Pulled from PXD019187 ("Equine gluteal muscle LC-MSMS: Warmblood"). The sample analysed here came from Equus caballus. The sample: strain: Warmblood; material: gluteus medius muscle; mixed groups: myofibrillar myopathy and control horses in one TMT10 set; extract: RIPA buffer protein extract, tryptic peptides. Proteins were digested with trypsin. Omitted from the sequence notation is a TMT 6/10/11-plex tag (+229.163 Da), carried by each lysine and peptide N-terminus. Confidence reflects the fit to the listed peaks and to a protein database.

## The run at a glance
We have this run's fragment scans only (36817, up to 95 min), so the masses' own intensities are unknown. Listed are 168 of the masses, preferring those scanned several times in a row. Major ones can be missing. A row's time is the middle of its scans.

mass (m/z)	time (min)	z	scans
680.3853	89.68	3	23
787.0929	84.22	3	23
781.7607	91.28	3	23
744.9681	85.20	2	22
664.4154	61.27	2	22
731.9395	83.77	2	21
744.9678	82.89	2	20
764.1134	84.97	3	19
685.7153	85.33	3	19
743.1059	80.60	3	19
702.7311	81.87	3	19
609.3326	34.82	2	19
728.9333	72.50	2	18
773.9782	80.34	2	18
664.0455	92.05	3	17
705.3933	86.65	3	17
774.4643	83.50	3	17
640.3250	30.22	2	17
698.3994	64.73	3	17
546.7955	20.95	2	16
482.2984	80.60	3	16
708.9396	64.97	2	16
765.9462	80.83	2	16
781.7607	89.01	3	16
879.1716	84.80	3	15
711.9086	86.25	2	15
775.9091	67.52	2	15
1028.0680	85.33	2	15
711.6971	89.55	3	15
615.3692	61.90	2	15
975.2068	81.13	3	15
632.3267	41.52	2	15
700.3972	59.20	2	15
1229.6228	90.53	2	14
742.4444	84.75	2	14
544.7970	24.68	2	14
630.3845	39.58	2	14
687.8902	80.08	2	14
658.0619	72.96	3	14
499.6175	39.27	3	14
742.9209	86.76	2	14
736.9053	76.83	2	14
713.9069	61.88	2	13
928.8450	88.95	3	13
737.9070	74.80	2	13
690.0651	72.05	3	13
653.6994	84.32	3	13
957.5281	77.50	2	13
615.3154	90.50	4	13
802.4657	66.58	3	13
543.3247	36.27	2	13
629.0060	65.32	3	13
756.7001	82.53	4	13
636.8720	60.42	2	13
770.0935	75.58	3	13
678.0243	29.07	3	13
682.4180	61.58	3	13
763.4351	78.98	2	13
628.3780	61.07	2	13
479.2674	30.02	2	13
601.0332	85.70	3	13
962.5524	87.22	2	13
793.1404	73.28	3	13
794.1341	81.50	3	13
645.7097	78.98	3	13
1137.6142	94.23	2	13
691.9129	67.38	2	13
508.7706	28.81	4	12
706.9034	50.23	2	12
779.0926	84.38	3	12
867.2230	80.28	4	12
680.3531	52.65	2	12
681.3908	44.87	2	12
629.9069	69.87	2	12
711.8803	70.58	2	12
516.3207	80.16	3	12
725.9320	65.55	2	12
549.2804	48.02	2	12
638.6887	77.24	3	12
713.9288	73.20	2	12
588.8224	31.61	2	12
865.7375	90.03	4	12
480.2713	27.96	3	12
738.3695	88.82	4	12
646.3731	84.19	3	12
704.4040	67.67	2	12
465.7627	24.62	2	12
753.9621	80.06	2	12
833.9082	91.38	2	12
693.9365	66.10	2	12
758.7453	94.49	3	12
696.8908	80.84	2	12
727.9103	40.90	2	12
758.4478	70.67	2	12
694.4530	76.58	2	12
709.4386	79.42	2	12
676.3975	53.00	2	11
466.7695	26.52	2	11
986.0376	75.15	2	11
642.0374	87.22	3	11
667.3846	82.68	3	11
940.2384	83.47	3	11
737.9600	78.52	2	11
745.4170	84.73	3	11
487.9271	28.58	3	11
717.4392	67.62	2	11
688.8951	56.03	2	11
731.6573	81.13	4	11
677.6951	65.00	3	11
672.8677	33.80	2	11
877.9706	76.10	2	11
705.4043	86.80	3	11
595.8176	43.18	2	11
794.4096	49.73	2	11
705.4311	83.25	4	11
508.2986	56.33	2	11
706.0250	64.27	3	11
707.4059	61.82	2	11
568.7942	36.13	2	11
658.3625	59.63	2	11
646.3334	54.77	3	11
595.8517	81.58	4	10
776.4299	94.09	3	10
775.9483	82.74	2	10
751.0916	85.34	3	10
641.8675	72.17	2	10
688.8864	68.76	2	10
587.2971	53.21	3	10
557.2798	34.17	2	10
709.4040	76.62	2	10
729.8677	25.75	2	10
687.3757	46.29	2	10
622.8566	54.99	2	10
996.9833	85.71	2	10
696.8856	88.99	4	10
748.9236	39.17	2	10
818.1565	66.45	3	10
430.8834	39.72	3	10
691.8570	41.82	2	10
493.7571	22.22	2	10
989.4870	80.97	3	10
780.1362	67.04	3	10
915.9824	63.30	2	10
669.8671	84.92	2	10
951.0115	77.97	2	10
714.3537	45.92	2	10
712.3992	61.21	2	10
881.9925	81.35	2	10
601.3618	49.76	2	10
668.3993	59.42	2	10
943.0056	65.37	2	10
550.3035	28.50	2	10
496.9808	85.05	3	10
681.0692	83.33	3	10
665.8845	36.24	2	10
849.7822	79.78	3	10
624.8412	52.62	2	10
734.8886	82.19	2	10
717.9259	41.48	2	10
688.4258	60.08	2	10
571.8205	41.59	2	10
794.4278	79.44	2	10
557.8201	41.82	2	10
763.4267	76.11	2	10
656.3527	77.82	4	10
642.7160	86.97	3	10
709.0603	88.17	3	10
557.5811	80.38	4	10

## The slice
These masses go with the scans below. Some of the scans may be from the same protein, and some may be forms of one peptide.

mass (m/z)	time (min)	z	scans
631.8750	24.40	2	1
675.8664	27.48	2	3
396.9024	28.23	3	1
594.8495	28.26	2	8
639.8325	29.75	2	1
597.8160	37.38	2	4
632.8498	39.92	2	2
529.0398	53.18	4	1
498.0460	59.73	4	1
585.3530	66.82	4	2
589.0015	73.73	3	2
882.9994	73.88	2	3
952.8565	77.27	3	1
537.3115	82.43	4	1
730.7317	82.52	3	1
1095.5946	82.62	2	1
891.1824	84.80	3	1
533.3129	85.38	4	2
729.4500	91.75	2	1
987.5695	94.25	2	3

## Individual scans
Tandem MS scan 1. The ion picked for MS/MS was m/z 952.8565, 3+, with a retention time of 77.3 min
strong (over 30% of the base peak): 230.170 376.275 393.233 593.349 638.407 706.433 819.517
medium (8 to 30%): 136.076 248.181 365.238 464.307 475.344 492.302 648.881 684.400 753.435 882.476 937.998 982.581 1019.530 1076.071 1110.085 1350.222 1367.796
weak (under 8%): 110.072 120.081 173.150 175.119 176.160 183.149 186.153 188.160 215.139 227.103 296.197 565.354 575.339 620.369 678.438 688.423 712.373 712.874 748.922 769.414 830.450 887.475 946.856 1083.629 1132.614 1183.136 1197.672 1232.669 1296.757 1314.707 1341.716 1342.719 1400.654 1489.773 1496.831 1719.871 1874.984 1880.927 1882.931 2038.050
First choice: YVTLIYTNYEAGKEDYVK
How sure: confident
Protein: Glutathione S-transferase (LOC100053249, F6VSN2)
Peak labels:
136.076	imm(Y)
215.139	int(TL)
230.170	intact tag
365.238	a1
376.275	y1
393.233	b1
464.307	a2
475.344	y2
492.302	b2
565.354	a3
575.339	b3-H2O
593.349	b3
620.369	y6 2+
638.407	y3
648.881	y7 2+
678.438	a4
684.400	y8 2+
688.423	b4-H2O
706.433	b4
748.922	y9 2+
753.435	y4
819.517	b5
830.450	y10 2+
882.476	y5
887.475	y11 2+
937.998	y12 2+
946.856	prec-H2O 3+
982.581	b6
1019.530	y13 2+
1076.071	y14 2+
1083.629	b7
1110.085	b15 2+
1132.614	y15 2+
1183.136	y16 2+
1197.672	b8
1232.669	y17 2+
1296.757	y7
1342.719	b9-H2O
1367.796	y8
1489.773	b10
1496.831	y9
1874.984	y12
2038.050	y13

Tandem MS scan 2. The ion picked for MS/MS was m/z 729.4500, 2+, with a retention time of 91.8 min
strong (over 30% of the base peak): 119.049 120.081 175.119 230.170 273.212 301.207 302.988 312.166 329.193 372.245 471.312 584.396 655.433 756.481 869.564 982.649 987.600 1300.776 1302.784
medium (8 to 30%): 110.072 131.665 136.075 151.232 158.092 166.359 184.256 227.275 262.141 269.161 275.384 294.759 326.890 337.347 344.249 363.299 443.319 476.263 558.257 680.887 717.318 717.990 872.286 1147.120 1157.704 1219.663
First choice: AAVLATLLFPGR
How sure: confident
Protein: Methylthioribulose-1-phosphate dehydratase (APIP, A0A3Q2LAZ8)
Peak labels:
120.081	imm(F)
158.092	y1-NH3
175.119	y1
230.170	intact tag
273.212	a1
301.207	b1
312.166	y3-NH3
329.193	y3
344.249	a2
372.245	b2
443.319	a3
471.312	b3
476.263	y4
584.396	b4
655.433	b5
756.481	b6
869.564	b7
982.649	b8
987.600	y9
1157.704	y11

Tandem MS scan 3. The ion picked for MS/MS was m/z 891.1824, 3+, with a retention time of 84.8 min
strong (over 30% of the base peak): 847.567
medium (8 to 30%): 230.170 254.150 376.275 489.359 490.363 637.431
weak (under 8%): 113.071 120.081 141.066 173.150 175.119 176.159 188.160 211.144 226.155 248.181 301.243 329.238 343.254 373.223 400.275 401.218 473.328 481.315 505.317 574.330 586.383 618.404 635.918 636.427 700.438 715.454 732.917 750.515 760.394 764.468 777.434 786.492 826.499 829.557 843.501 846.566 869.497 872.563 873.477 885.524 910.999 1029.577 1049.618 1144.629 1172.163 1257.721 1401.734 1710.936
First choice: VAFGKPLVEQGTLLADIAQSR
How sure: fairly confident
Protein: Acyl-CoA dehydrogenase family member 10 (ACAD10, A0A3Q2I7J0)
Peak labels:
120.081	imm(F)
175.119	y1
230.170	intact tag
301.243	a1
329.238	b1
400.275	b2
481.315	b5 2+
574.330	y5
586.383	b7 2+
635.918	b8 2+
700.438	b9 2+
760.394	y7
764.468	b10 2+
843.501	b12 2+
873.477	y8
1049.618	b16 2+
1144.629	y11
1172.163	y20 2+
1401.734	y13
1710.936	y16

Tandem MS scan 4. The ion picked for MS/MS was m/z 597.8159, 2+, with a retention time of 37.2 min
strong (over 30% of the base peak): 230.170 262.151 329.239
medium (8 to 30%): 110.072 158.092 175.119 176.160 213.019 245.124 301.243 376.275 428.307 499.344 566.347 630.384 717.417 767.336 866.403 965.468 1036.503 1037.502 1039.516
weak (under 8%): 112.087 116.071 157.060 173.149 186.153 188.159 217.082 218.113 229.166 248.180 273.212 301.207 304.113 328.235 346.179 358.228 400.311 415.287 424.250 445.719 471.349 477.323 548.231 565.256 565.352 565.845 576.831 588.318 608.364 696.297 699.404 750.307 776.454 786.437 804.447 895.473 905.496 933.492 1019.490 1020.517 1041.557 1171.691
First choice: VVAMSSESR
How sure: confident
Protein: Starch-binding domain-containing protein 1 (STBD1, A0A9L0RI06)
Peak labels:
112.087	imm(R-NH3)
158.092	y1-NH3
175.119	y1
217.082	int(SE)
230.170	intact tag
245.124	y2-NH3
262.151	y2
301.243	a1
304.113	int(SSE)
329.239	b1
400.311	a2
428.307	b2
471.349	a3
499.344	b3
548.231	y5-NH3
565.256	y5
630.384	b4
696.297	y6
699.404	b5-H2O
717.417	b5
750.307	y7-NH3
767.336	y7
776.454	a6
786.437	b6-H2O
804.447	b6
866.403	y8
905.496	a7
933.492	b7
1020.517	b8

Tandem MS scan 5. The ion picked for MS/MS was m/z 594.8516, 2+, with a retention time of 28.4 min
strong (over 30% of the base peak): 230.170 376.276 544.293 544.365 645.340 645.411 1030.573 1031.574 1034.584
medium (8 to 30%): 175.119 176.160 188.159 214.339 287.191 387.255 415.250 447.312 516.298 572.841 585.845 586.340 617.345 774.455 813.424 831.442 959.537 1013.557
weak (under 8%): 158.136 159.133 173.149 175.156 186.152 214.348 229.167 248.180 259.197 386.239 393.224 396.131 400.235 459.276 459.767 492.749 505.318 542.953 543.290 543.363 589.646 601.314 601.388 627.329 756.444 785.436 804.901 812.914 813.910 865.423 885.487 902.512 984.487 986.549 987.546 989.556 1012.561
First choice: GQETPAK
How sure: confident
Protein: Starch-binding domain-containing protein 1 (STBD1, A0A9L0RI06)
Peak labels:
230.170	intact tag
259.197	a1
287.191	b1
376.276	y1
387.255	a2
415.250	b2
447.312	y2
516.298	a3
544.293	b3
544.365	y3
585.845	prec-H2O 2+
586.340	prec-NH3 2+
617.345	a4
627.329	b4-H2O
645.340	b4
645.411	y4
756.444	y5-H2O
774.455	y5
785.436	a6
813.424	b6
885.487	y6-NH3
902.512	y6

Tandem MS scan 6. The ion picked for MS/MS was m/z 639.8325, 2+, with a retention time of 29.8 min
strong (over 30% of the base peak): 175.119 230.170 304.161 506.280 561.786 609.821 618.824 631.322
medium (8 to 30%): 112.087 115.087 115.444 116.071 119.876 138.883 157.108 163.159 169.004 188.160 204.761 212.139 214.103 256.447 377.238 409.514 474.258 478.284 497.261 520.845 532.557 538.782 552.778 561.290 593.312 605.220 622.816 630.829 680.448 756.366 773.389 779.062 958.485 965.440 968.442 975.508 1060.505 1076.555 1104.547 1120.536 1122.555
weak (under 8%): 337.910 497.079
First choice: FESPREER
How sure: confident
Protein: Starch-binding domain-containing protein 1 (STBD1, A0A9L0RI06)
Peak labels:
112.087	imm(R-NH3)
157.108	y1-H2O
175.119	y1
230.170	intact tag
304.161	y2
377.238	b1
478.284	a2
506.280	b2
552.778	b7 2+
593.312	b3
630.829	prec-H2O 2+
631.322	prec-NH3 2+
756.366	y6-NH3
773.389	y6
958.485	b6-NH3
975.508	b6
1076.555	a7
1104.547	b7

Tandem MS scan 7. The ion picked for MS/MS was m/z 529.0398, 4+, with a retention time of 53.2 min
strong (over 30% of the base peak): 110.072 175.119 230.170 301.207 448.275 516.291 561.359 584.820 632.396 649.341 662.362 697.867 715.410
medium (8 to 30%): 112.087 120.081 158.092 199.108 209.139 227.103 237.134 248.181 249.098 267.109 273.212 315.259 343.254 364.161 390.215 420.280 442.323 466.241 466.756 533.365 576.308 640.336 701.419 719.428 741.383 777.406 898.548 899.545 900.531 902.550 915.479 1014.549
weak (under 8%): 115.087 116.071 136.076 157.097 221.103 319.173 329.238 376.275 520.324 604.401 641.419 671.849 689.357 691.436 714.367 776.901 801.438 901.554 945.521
First choice: AFLASPEHVNRPVFGSR
How sure: confident
Protein: a variant or close relative of Glutathione S-transferase (LOC100053249, F6VSN2)
Peak labels:
110.072	imm(H)
112.087	imm(R-NH3)
120.081	imm(F)
158.092	y1-NH3
175.119	y1
199.108	int(PE-CO)
209.139	int(HV-CO)
227.103	int(PE)
230.170	intact tag
237.134	int(HV)
249.098	int(EH-H2O)
267.109	int(EH)
273.212	a1
301.207	b1
319.173	y3
364.161	int(PEH)
390.215	y10 3+
420.280	a2
448.275	b2
466.241	y4
466.756	y8 2+
516.291	y9 2+
533.365	a3
561.359	b3
576.308	y10-NH3 2+
584.820	y10 2+
604.401	a4
632.396	b4
640.336	y11-H2O 2+
649.341	y11 2+
662.362	y6
689.357	y12-NH3 2+
691.436	a5
697.867	y12 2+
701.419	b5-H2O
719.428	b5
741.383	y13 2+
776.901	y14 2+
777.406	y14 2+ isotope
801.438	y7-NH3
915.479	y8-NH3
945.521	b7
1014.549	y9-NH3

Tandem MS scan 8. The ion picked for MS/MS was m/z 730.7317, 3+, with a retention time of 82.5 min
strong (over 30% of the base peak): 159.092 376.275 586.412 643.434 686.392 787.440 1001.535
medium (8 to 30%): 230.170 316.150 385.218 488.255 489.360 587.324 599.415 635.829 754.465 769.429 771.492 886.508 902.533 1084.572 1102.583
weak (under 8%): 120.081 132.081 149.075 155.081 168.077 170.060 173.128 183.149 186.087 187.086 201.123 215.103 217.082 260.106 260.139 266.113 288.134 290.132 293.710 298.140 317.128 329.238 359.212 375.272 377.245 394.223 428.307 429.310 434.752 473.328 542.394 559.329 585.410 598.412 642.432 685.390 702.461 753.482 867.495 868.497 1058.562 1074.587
First choice: EEVVTVDTWMQGPLK
How sure: confident
Protein: Glutathione S-transferase (LOC100053249, F6VSN2)
Peak labels:
155.081	int(GP)
159.092	imm(W)
173.128	int(VT-CO)
186.087	int(QG)
201.123	int(VT)
215.103	int(VD)
217.082	int(DT)
230.170	intact tag
260.106	int(MQ)
260.139	int(TW-CO)
288.134	int(TW)
293.710	y3 2+
298.140	int(TVD-H2O)
316.150	int(TVD)
317.128	int(MQG)
359.212	b1
376.275	y1
488.255	b2
489.360	y2
559.329	a3
586.412	y3
587.324	b3
643.434	y4
686.392	b4
754.465	y5-NH3
769.429	b5-H2O
771.492	y5
787.440	b5
868.497	b6-H2O
886.508	b6
902.533	y6
1001.535	b7
1074.587	a8
1084.572	b8-H2O
1102.583	b8

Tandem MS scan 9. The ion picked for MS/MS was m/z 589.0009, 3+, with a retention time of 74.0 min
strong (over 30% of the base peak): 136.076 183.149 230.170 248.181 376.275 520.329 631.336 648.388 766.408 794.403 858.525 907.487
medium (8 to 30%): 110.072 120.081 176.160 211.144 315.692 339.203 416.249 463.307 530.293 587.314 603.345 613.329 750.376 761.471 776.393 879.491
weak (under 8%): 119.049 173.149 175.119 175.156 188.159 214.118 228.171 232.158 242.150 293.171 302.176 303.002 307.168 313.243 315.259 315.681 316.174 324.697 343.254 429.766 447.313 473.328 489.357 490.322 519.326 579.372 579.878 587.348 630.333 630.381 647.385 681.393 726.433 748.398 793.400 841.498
First choice: WNTYIPLQGSK
How sure: confident
Protein: Starch-binding domain-containing protein 1 (STBD1, A0A9L0RI06)
Peak labels:
136.076	imm(Y)
183.149	int(IP-CO)
211.144	int(IP)
230.170	intact tag
232.158	y2 2+
242.150	int(LQ)
315.692	y4-H2O 2+
324.697	y4 2+
339.203	int(PLQ)
376.275	y1
416.249	b1
429.766	y6 2+
463.307	y2
520.329	y3
530.293	b2
603.345	a3
613.329	b3-H2O
630.381	y4-H2O
631.336	b3
648.388	y4
761.471	y5
766.408	a4
776.393	b4-H2O
794.403	b4
841.498	y6-NH3
858.525	y6
879.491	a5
907.487	b5

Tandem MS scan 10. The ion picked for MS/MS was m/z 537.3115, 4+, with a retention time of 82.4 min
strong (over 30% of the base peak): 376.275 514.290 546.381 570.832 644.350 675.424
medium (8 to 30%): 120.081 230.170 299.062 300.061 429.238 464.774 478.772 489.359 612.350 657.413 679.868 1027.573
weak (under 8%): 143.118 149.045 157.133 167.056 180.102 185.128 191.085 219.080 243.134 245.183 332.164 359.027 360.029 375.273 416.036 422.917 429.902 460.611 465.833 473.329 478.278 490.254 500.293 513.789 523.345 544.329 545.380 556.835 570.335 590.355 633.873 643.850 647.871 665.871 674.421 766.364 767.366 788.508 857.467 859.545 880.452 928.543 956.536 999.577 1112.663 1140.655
First choice: REVENVAIM[+15.9949]ALEGLK
How sure: confident
Protein: Creatine kinase S-type, mitochondrial (CKMT2, F6X8T2)
Peak labels:
157.133	int(AI-CO)
185.128	int(AI)
191.085	int(M[+15.9949]A-CO)
219.080	int(M[+15.9949]A)
230.170	intact tag
243.134	int(LE)
245.183	y2 2+
332.164	int(AIM[+15.9949])
376.275	y1
429.238	b5 2+
478.772	b6 2+
489.359	y2
514.290	b7 2+
546.381	y3
570.832	b8 2+
644.350	b9 2+
657.413	y4-H2O
675.424	y4
679.868	b10 2+
788.508	y5
857.467	b5
859.545	y6
928.543	a6
956.536	b6
999.577	a7
1027.573	b7
1112.663	a8
1140.655	b8

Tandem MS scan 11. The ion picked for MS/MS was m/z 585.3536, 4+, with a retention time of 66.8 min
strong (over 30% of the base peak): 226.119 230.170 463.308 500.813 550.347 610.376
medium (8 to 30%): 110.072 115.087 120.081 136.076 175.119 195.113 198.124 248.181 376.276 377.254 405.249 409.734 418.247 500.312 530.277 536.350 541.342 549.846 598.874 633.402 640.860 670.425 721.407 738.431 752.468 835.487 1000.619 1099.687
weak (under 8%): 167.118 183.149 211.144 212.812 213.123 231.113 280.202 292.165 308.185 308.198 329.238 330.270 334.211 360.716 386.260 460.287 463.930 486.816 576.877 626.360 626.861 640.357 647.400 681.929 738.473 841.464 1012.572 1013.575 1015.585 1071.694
First choice: GQDIKVPPPLPQFSK
How sure: confident
Protein: Creatine kinase S-type, mitochondrial (CKMT2, F6X8T2)
Peak labels:
120.081	imm(F)
167.118	int(PP-CO)
183.149	int(PL-CO)
195.113	int(PP)
198.124	int(PQ-CO)
211.144	int(PL)
226.119	int(PQ)
230.170	intact tag
292.165	int(PPP)
308.198	int(PPL)
360.716	y4-H2O 2+
376.276	y1
405.249	int(PPPL)
409.734	y5-NH3 2+
418.247	y5 2+
463.308	y2
500.813	b5 2+
530.277	b3
541.342	b6-H2O 2+
550.347	b6 2+
598.874	b7 2+
610.376	y3
647.400	b8 2+
721.407	y4-NH3
738.431	y4
752.468	b10 2+
835.487	y5
1000.619	b5
1071.694	a6
1099.687	b6

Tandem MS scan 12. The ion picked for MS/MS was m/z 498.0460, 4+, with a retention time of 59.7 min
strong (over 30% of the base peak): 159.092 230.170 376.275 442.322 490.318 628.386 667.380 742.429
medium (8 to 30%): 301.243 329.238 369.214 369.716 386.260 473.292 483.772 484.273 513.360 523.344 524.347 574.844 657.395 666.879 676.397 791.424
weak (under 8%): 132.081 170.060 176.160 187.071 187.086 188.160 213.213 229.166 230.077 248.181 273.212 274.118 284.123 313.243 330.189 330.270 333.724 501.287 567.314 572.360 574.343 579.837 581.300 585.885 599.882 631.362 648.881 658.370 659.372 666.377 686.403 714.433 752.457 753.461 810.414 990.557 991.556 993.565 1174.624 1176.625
First choice: VIADNVKDWNK
How sure: confident
Protein: Triosephosphate isomerase (TPI1, F6TZS9)
Peak labels:
159.092	imm(W)
187.071	int(AD)
230.077	int(DN)
230.170	intact tag
301.243	a1
329.238	b1
330.189	y3-NH3 2+
376.275	y1
442.322	b2
473.292	y2-NH3
490.318	y2
513.360	b3
572.360	int(VKD)
574.844	y5 2+
599.882	b7 2+
628.386	b4
648.881	b8-NH3 2+
657.395	b8 2+
659.372	y3-NH3
676.397	y3
686.403	int(DNVK)
714.433	a5
742.429	b5
791.424	y4

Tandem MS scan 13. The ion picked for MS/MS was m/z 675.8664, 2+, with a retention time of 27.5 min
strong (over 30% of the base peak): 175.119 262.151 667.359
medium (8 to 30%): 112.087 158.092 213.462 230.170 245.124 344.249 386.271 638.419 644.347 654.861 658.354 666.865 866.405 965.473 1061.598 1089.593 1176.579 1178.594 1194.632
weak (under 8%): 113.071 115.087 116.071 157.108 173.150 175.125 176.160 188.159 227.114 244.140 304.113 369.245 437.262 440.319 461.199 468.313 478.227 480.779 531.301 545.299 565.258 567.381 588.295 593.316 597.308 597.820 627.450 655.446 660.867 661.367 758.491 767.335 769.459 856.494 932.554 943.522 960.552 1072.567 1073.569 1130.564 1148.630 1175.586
Relative to scan 4, the neutral mass is about 156.10 Da heavier. Shared peaks include scan 4's y1, y2, y5, y7 and y8. Shifted by that mass: that scan's b3 to 655.446 (b4 here), b6 to 960.552 (b7 here), b7 to 1089.593 (b8 here).
First choice: RVVAMSSESR
How sure: confident
Protein: Starch-binding domain-containing protein 1 (STBD1, A0A9L0RI06)
Peak labels:
112.087	imm(R-NH3)
157.108	y1-H2O
158.092	y1-NH3
175.119	y1
230.170	intact tag
244.140	y2-H2O
245.124	y2-NH3
262.151	y2
304.113	int(SSE)
386.271	b1
437.262	b6 2+
461.199	y4-NH3
468.313	b2-NH3
478.227	y4
480.779	b7 2+
545.299	b8 2+
565.258	y5
567.381	b3-NH3
627.450	a4
638.419	b4-NH3
655.446	b4
666.865	prec-H2O 2+
667.359	prec-NH3 2+
767.335	y7
769.459	b5-NH3
856.494	b6-NH3
866.405	y8
932.554	a7
943.522	b7-NH3
960.552	b7
965.473	y9
1061.598	a8
1072.567	b8-NH3
1073.569	b8-NH3 isotope
1089.593	b8

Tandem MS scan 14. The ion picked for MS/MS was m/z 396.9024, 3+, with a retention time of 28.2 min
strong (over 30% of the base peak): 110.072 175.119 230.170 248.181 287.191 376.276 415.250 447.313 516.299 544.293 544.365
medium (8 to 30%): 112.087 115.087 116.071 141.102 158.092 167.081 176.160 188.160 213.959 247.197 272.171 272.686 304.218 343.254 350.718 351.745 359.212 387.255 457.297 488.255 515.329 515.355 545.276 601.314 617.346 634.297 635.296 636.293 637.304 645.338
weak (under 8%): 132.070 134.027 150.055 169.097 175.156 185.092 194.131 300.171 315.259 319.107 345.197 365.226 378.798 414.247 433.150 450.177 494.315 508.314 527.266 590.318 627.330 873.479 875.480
Same neutral mass as scan 5, in a different charge state and at about the same time. Shared peaks include scan 5's b1, b2, b3, b4, y1, y2 and y3.
First choice: GQETPAK
How sure: confident
Protein: Starch-binding domain-containing protein 1 (STBD1, A0A9L0RI06)
Peak labels:
141.102	int(PA-CO)
169.097	int(PA)
230.170	intact tag
272.686	y3 2+
287.191	b1
376.276	y1
387.255	a2
415.250	b2
447.313	y2
516.299	a3
527.266	b3-NH3
544.293	b3
544.365	y3
617.346	a4
627.330	b4-H2O
645.338	b4

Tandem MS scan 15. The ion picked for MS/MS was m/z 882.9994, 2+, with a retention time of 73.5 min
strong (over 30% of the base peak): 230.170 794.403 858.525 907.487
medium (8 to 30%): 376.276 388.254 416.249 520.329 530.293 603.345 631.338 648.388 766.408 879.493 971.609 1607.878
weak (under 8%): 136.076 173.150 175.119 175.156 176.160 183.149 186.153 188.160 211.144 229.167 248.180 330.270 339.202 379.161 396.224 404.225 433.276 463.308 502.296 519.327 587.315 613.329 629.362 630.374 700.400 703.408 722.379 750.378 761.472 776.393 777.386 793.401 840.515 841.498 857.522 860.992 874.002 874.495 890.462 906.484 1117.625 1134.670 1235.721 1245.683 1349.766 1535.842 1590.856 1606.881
The same neutral mass as scan 9, at another charge and at about the same time. Shared peaks include that scan's b4, b5, y1, y2, y3, y4, y5 and y6.
First choice: WNTYIPLQGSK
How sure: confident
Protein: Starch-binding domain-containing protein 1 (STBD1, A0A9L0RI06)
Peak labels:
136.076	imm(Y)
183.149	int(IP-CO)
211.144	int(IP)
230.170	intact tag
339.202	int(PLQ)
376.276	y1
379.161	int(NTY)
388.254	a1
396.224	int(PLQG)
416.249	b1
463.308	y2
502.296	a2
520.329	y3
530.293	b2
603.345	a3
613.329	b3-H2O
630.374	y4-H2O
631.338	b3
648.388	y4
761.472	y5
766.408	a4
776.393	b4-H2O
777.386	b4-H2O isotope
794.403	b4
840.515	y6-H2O
841.498	y6-NH3
858.525	y6
874.002	prec-H2O 2+
874.495	prec-NH3 2+
879.493	a5
890.462	b5-NH3
907.487	b5
971.609	y7
1117.625	b7
1134.670	y8
1235.721	y9
1245.683	b8
1349.766	y10

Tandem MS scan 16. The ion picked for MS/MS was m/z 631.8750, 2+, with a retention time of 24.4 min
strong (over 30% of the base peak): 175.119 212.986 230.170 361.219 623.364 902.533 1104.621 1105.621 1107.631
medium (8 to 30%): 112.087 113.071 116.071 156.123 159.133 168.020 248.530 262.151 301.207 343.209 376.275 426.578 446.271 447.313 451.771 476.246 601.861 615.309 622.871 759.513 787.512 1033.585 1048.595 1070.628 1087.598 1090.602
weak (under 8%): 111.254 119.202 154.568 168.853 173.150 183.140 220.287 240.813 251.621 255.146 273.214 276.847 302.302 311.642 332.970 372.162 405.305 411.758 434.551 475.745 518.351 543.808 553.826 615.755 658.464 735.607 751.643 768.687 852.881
First choice: AKEDVSR
How sure: confident
Protein: Starch-binding domain-containing protein 1 (STBD1, A0A9L0RI06)
Peak labels:
112.087	imm(R-NH3)
175.119	y1
230.170	intact tag
262.151	y2
273.214	a1
301.207	b1
343.209	y3-H2O
361.219	y3
451.771	b4 2+
476.246	y4
622.871	prec-H2O 2+
623.364	prec-NH3 2+
658.464	b2
759.513	a3
787.512	b3
902.533	b4
1070.628	b6-H2O

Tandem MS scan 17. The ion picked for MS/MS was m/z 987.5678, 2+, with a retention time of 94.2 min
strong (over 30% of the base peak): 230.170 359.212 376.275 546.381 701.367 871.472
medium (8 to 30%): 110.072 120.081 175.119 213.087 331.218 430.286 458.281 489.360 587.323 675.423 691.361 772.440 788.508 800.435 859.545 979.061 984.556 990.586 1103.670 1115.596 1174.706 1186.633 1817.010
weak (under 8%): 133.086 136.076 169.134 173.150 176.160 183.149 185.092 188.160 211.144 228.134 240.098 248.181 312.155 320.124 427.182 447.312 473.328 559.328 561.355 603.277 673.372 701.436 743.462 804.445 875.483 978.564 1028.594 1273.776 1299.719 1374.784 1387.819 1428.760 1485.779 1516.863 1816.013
Relative to scan 10, this peptide measures about 172.10 Da lighter. The peaks in common include scan 10's y1, y2, y3, y4, y5 and y6.
First choice: EVENVAIMALEGLK
How sure: confident
Protein: Creatine kinase S-type, mitochondrial (CKMT2, F6X8T2)
Peak labels:
230.170	intact tag
331.218	a1
359.212	b1
376.275	y1
430.286	a2
458.281	b2
489.360	y2
546.381	y3
559.328	a3
587.323	b3
673.372	a4
675.423	y4
701.367	b4
772.440	a5
788.508	y5
800.435	b5
859.545	y6
871.472	b6
978.564	prec-H2O 2+
979.061	prec-NH3 2+
984.556	b7
990.586	y7
1103.670	y8
1115.596	b8
1174.706	y9
1186.633	b9
1273.776	y10
1299.719	b10
1387.819	y11
1428.760	b11
1485.779	b12
1516.863	y12

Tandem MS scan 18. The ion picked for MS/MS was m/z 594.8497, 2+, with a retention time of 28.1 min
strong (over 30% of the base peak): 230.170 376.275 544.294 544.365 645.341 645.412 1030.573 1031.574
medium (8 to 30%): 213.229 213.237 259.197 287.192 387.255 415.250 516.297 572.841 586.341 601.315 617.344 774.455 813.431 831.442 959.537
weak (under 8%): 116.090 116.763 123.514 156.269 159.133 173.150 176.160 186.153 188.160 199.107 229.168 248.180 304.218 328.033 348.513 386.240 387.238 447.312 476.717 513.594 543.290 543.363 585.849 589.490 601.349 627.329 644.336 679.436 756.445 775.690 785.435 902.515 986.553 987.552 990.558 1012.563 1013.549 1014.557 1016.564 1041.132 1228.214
The same neutral mass as scan 14, at another charge and at about the same time. The peaks in common include scan 14's b1, b2, b3, b4, y1, y2 and y3.
First choice: GQETPAK
How sure: confident
Protein: Starch-binding domain-containing protein 1 (STBD1, A0A9L0RI06)
Peak labels:
199.107	int(TP)
230.170	intact tag
259.197	a1
287.192	b1
376.275	y1
387.255	a2
415.250	b2
447.312	y2
516.297	a3
544.294	b3
544.365	y3
585.849	prec-H2O 2+
586.341	prec-NH3 2+
617.344	a4
627.329	b4-H2O
645.341	b4
645.412	y4
756.445	y5-H2O
774.455	y5
785.435	a6
813.431	b6
902.515	y6

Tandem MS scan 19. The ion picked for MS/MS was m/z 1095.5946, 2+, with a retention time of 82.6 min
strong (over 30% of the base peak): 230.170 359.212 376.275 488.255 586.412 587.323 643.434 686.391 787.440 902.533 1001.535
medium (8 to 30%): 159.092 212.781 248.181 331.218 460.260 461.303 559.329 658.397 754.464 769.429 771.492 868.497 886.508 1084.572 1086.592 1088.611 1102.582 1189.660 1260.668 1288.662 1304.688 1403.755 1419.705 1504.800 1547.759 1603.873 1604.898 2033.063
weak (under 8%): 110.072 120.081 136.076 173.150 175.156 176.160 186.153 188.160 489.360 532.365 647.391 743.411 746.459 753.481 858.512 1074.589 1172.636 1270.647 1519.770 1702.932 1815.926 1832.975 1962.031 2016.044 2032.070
Same neutral mass as scan 8, in a different charge state and at about the same time. Recurring here: scan 8's b7, b8, y1, y2, y3, y4, y5 and y6.
First choice: EEVVTVDTWMQGPLK
How sure: confident
Protein: Glutathione S-transferase (LOC100053249, F6VSN2)
Peak labels:
159.092	imm(W)
230.170	intact tag
331.218	a1
359.212	b1
376.275	y1
460.260	a2
488.255	b2
489.360	y2
559.329	a3
586.412	y3
587.323	b3
643.434	y4
658.397	a4
686.391	b4
754.464	y5-NH3
769.429	b5-H2O
771.492	y5
787.440	b5
858.512	a6
868.497	b6-H2O
886.508	b6
902.533	y6
1001.535	b7
1074.589	a8
1084.572	b8-H2O
1086.592	prec-H2O 2+
1088.611	y7
1102.582	b8
1172.636	y8-NH3
1189.660	y8
1260.668	a9
1270.647	b9-H2O
1288.662	b9
1304.688	y9
1403.755	y10
1419.705	b10
1504.800	y11
1519.770	a11
1547.759	b11
1603.873	y12
1604.898	y12 isotope
1702.932	y13

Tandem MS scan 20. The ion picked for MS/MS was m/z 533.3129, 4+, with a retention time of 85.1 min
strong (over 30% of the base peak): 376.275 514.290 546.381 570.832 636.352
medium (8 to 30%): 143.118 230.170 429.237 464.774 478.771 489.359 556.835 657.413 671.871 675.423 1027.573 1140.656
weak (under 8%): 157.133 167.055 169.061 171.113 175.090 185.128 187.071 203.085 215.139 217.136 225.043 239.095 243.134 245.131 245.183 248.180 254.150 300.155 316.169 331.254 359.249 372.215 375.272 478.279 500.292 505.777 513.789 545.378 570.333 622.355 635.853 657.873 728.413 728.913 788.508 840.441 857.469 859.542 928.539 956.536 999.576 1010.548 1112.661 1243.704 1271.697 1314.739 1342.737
Relative to scan 10, this peptide measures about 15.99 Da lighter. Recurring here: that scan's b8 2+, y1, y2, y2 2+, y3, y4, y5 and y6. Shifted by that mass, divided by the ion's charge: scan 10's b9 2+ to 636.352, b10 2+ to 671.871.
First choice: REVENVAIMALEGLK
How sure: confident
Protein: Creatine kinase S-type, mitochondrial (CKMT2, F6X8T2)
Peak labels:
143.118	int(VA-CO)
157.133	int(AI-CO)
169.061	int(EG-H2O)
171.113	int(VA)
175.090	int(MA-CO)
185.128	int(AI)
187.071	int(EG)
203.085	int(MA)
215.139	int(LE-CO)
217.136	int(IM-CO)
230.170	intact tag
243.134	int(LE)
245.131	int(IM)
245.183	y2 2+
300.155	int(LEG)
316.169	int(AIM)
359.249	y1-NH3
372.215	b4 2+
376.275	y1
429.237	b5 2+
478.771	b6 2+
489.359	y2
505.777	b7-NH3 2+
514.290	b7 2+
546.381	y3
570.832	b8 2+
636.352	b9 2+
657.413	y4-H2O
671.871	b10 2+
675.423	y4
728.413	b11 2+
728.913	b11 2+ isotope
788.508	y5
840.441	b5-NH3
857.469	b5
859.542	y6
928.539	a6
956.536	b6
999.576	a7
1010.548	b7-NH3
1027.573	b7
1112.661	a8
1140.656	b8
1243.704	a9
1271.697	b9
1314.739	a10
1342.737	b10

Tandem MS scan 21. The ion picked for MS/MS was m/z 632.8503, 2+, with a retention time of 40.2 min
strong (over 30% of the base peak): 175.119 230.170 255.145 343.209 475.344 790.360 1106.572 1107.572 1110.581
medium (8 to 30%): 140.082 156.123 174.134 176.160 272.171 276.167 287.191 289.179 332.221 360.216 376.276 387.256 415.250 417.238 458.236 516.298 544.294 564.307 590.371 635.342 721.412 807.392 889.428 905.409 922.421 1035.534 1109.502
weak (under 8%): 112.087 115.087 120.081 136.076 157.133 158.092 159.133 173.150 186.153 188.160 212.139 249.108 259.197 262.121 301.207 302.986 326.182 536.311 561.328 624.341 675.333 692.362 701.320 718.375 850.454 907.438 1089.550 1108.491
First choice: GQEMDVK
How sure: confident
Protein: Starch-binding domain-containing protein 1 (STBD1, A0A9L0RI06)
Peak labels:
230.170	intact tag
259.197	a1
287.191	b1
376.276	y1
387.256	a2
415.250	b2
475.344	y2
516.298	a3
544.294	b3
590.371	y3
624.341	prec-NH3 2+
675.333	b4
721.412	y4
790.360	b5
850.454	y5
889.428	b6

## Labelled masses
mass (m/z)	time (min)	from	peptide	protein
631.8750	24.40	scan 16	AKEDVSR	STBD1
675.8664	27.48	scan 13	RVVAMSSESR	STBD1
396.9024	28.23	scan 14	GQETPAK	STBD1
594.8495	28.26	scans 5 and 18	GQETPAK	STBD1
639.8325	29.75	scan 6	FESPREER	STBD1
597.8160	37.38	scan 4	VVAMSSESR	STBD1
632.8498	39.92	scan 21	GQEMDVK	STBD1
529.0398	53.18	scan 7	AFLASPEHVNRPVFGSR	a variant or close relative of Glutathione S-transferase (F6VSN2)
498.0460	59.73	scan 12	VIADNVKDWNK	TPI1
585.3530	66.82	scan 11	GQDIKVPPPLPQFSK	CKMT2
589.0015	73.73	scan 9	WNTYIPLQGSK	STBD1
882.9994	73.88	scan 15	WNTYIPLQGSK	STBD1
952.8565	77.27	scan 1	YVTLIYTNYEAGKEDYVK	Glutathione S-transferase (F6VSN2)
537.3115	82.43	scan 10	REVENVAIM[+15.9949]ALEGLK	CKMT2
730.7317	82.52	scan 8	EEVVTVDTWMQGPLK	Glutathione S-transferase (F6VSN2)
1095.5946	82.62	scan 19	EEVVTVDTWMQGPLK	Glutathione S-transferase (F6VSN2)
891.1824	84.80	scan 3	VAFGKPLVEQGTLLADIAQSR	ACAD10
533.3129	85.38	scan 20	REVENVAIMALEGLK	CKMT2
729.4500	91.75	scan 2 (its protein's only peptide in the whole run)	AAVLATLLFPGR	APIP (rests on one peptide)
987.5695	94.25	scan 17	EVENVAIMALEGLK	CKMT2

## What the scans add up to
- Scans 1, 7, 8 and 19: 3 peptides of Glutathione S-transferase (LOC100053249, F6VSN2) or of its close relatives.
- Scans 4, 5, 6, 9, 13, 14, 15, 16, 18 and 21: 7 peptides of Starch-binding domain-containing protein 1 (STBD1, A0A9L0RI06). These scans cover residues 141-148, 153-159, 178-184, 239-245, 248-257 and 288-298 of its 353 residues.
- Scans 10, 11, 17 and 20: 3 peptides of Creatine kinase S-type, mitochondrial (CKMT2, F6X8T2). These scans cover residues 334-348 and 552-566 of its 567 residues.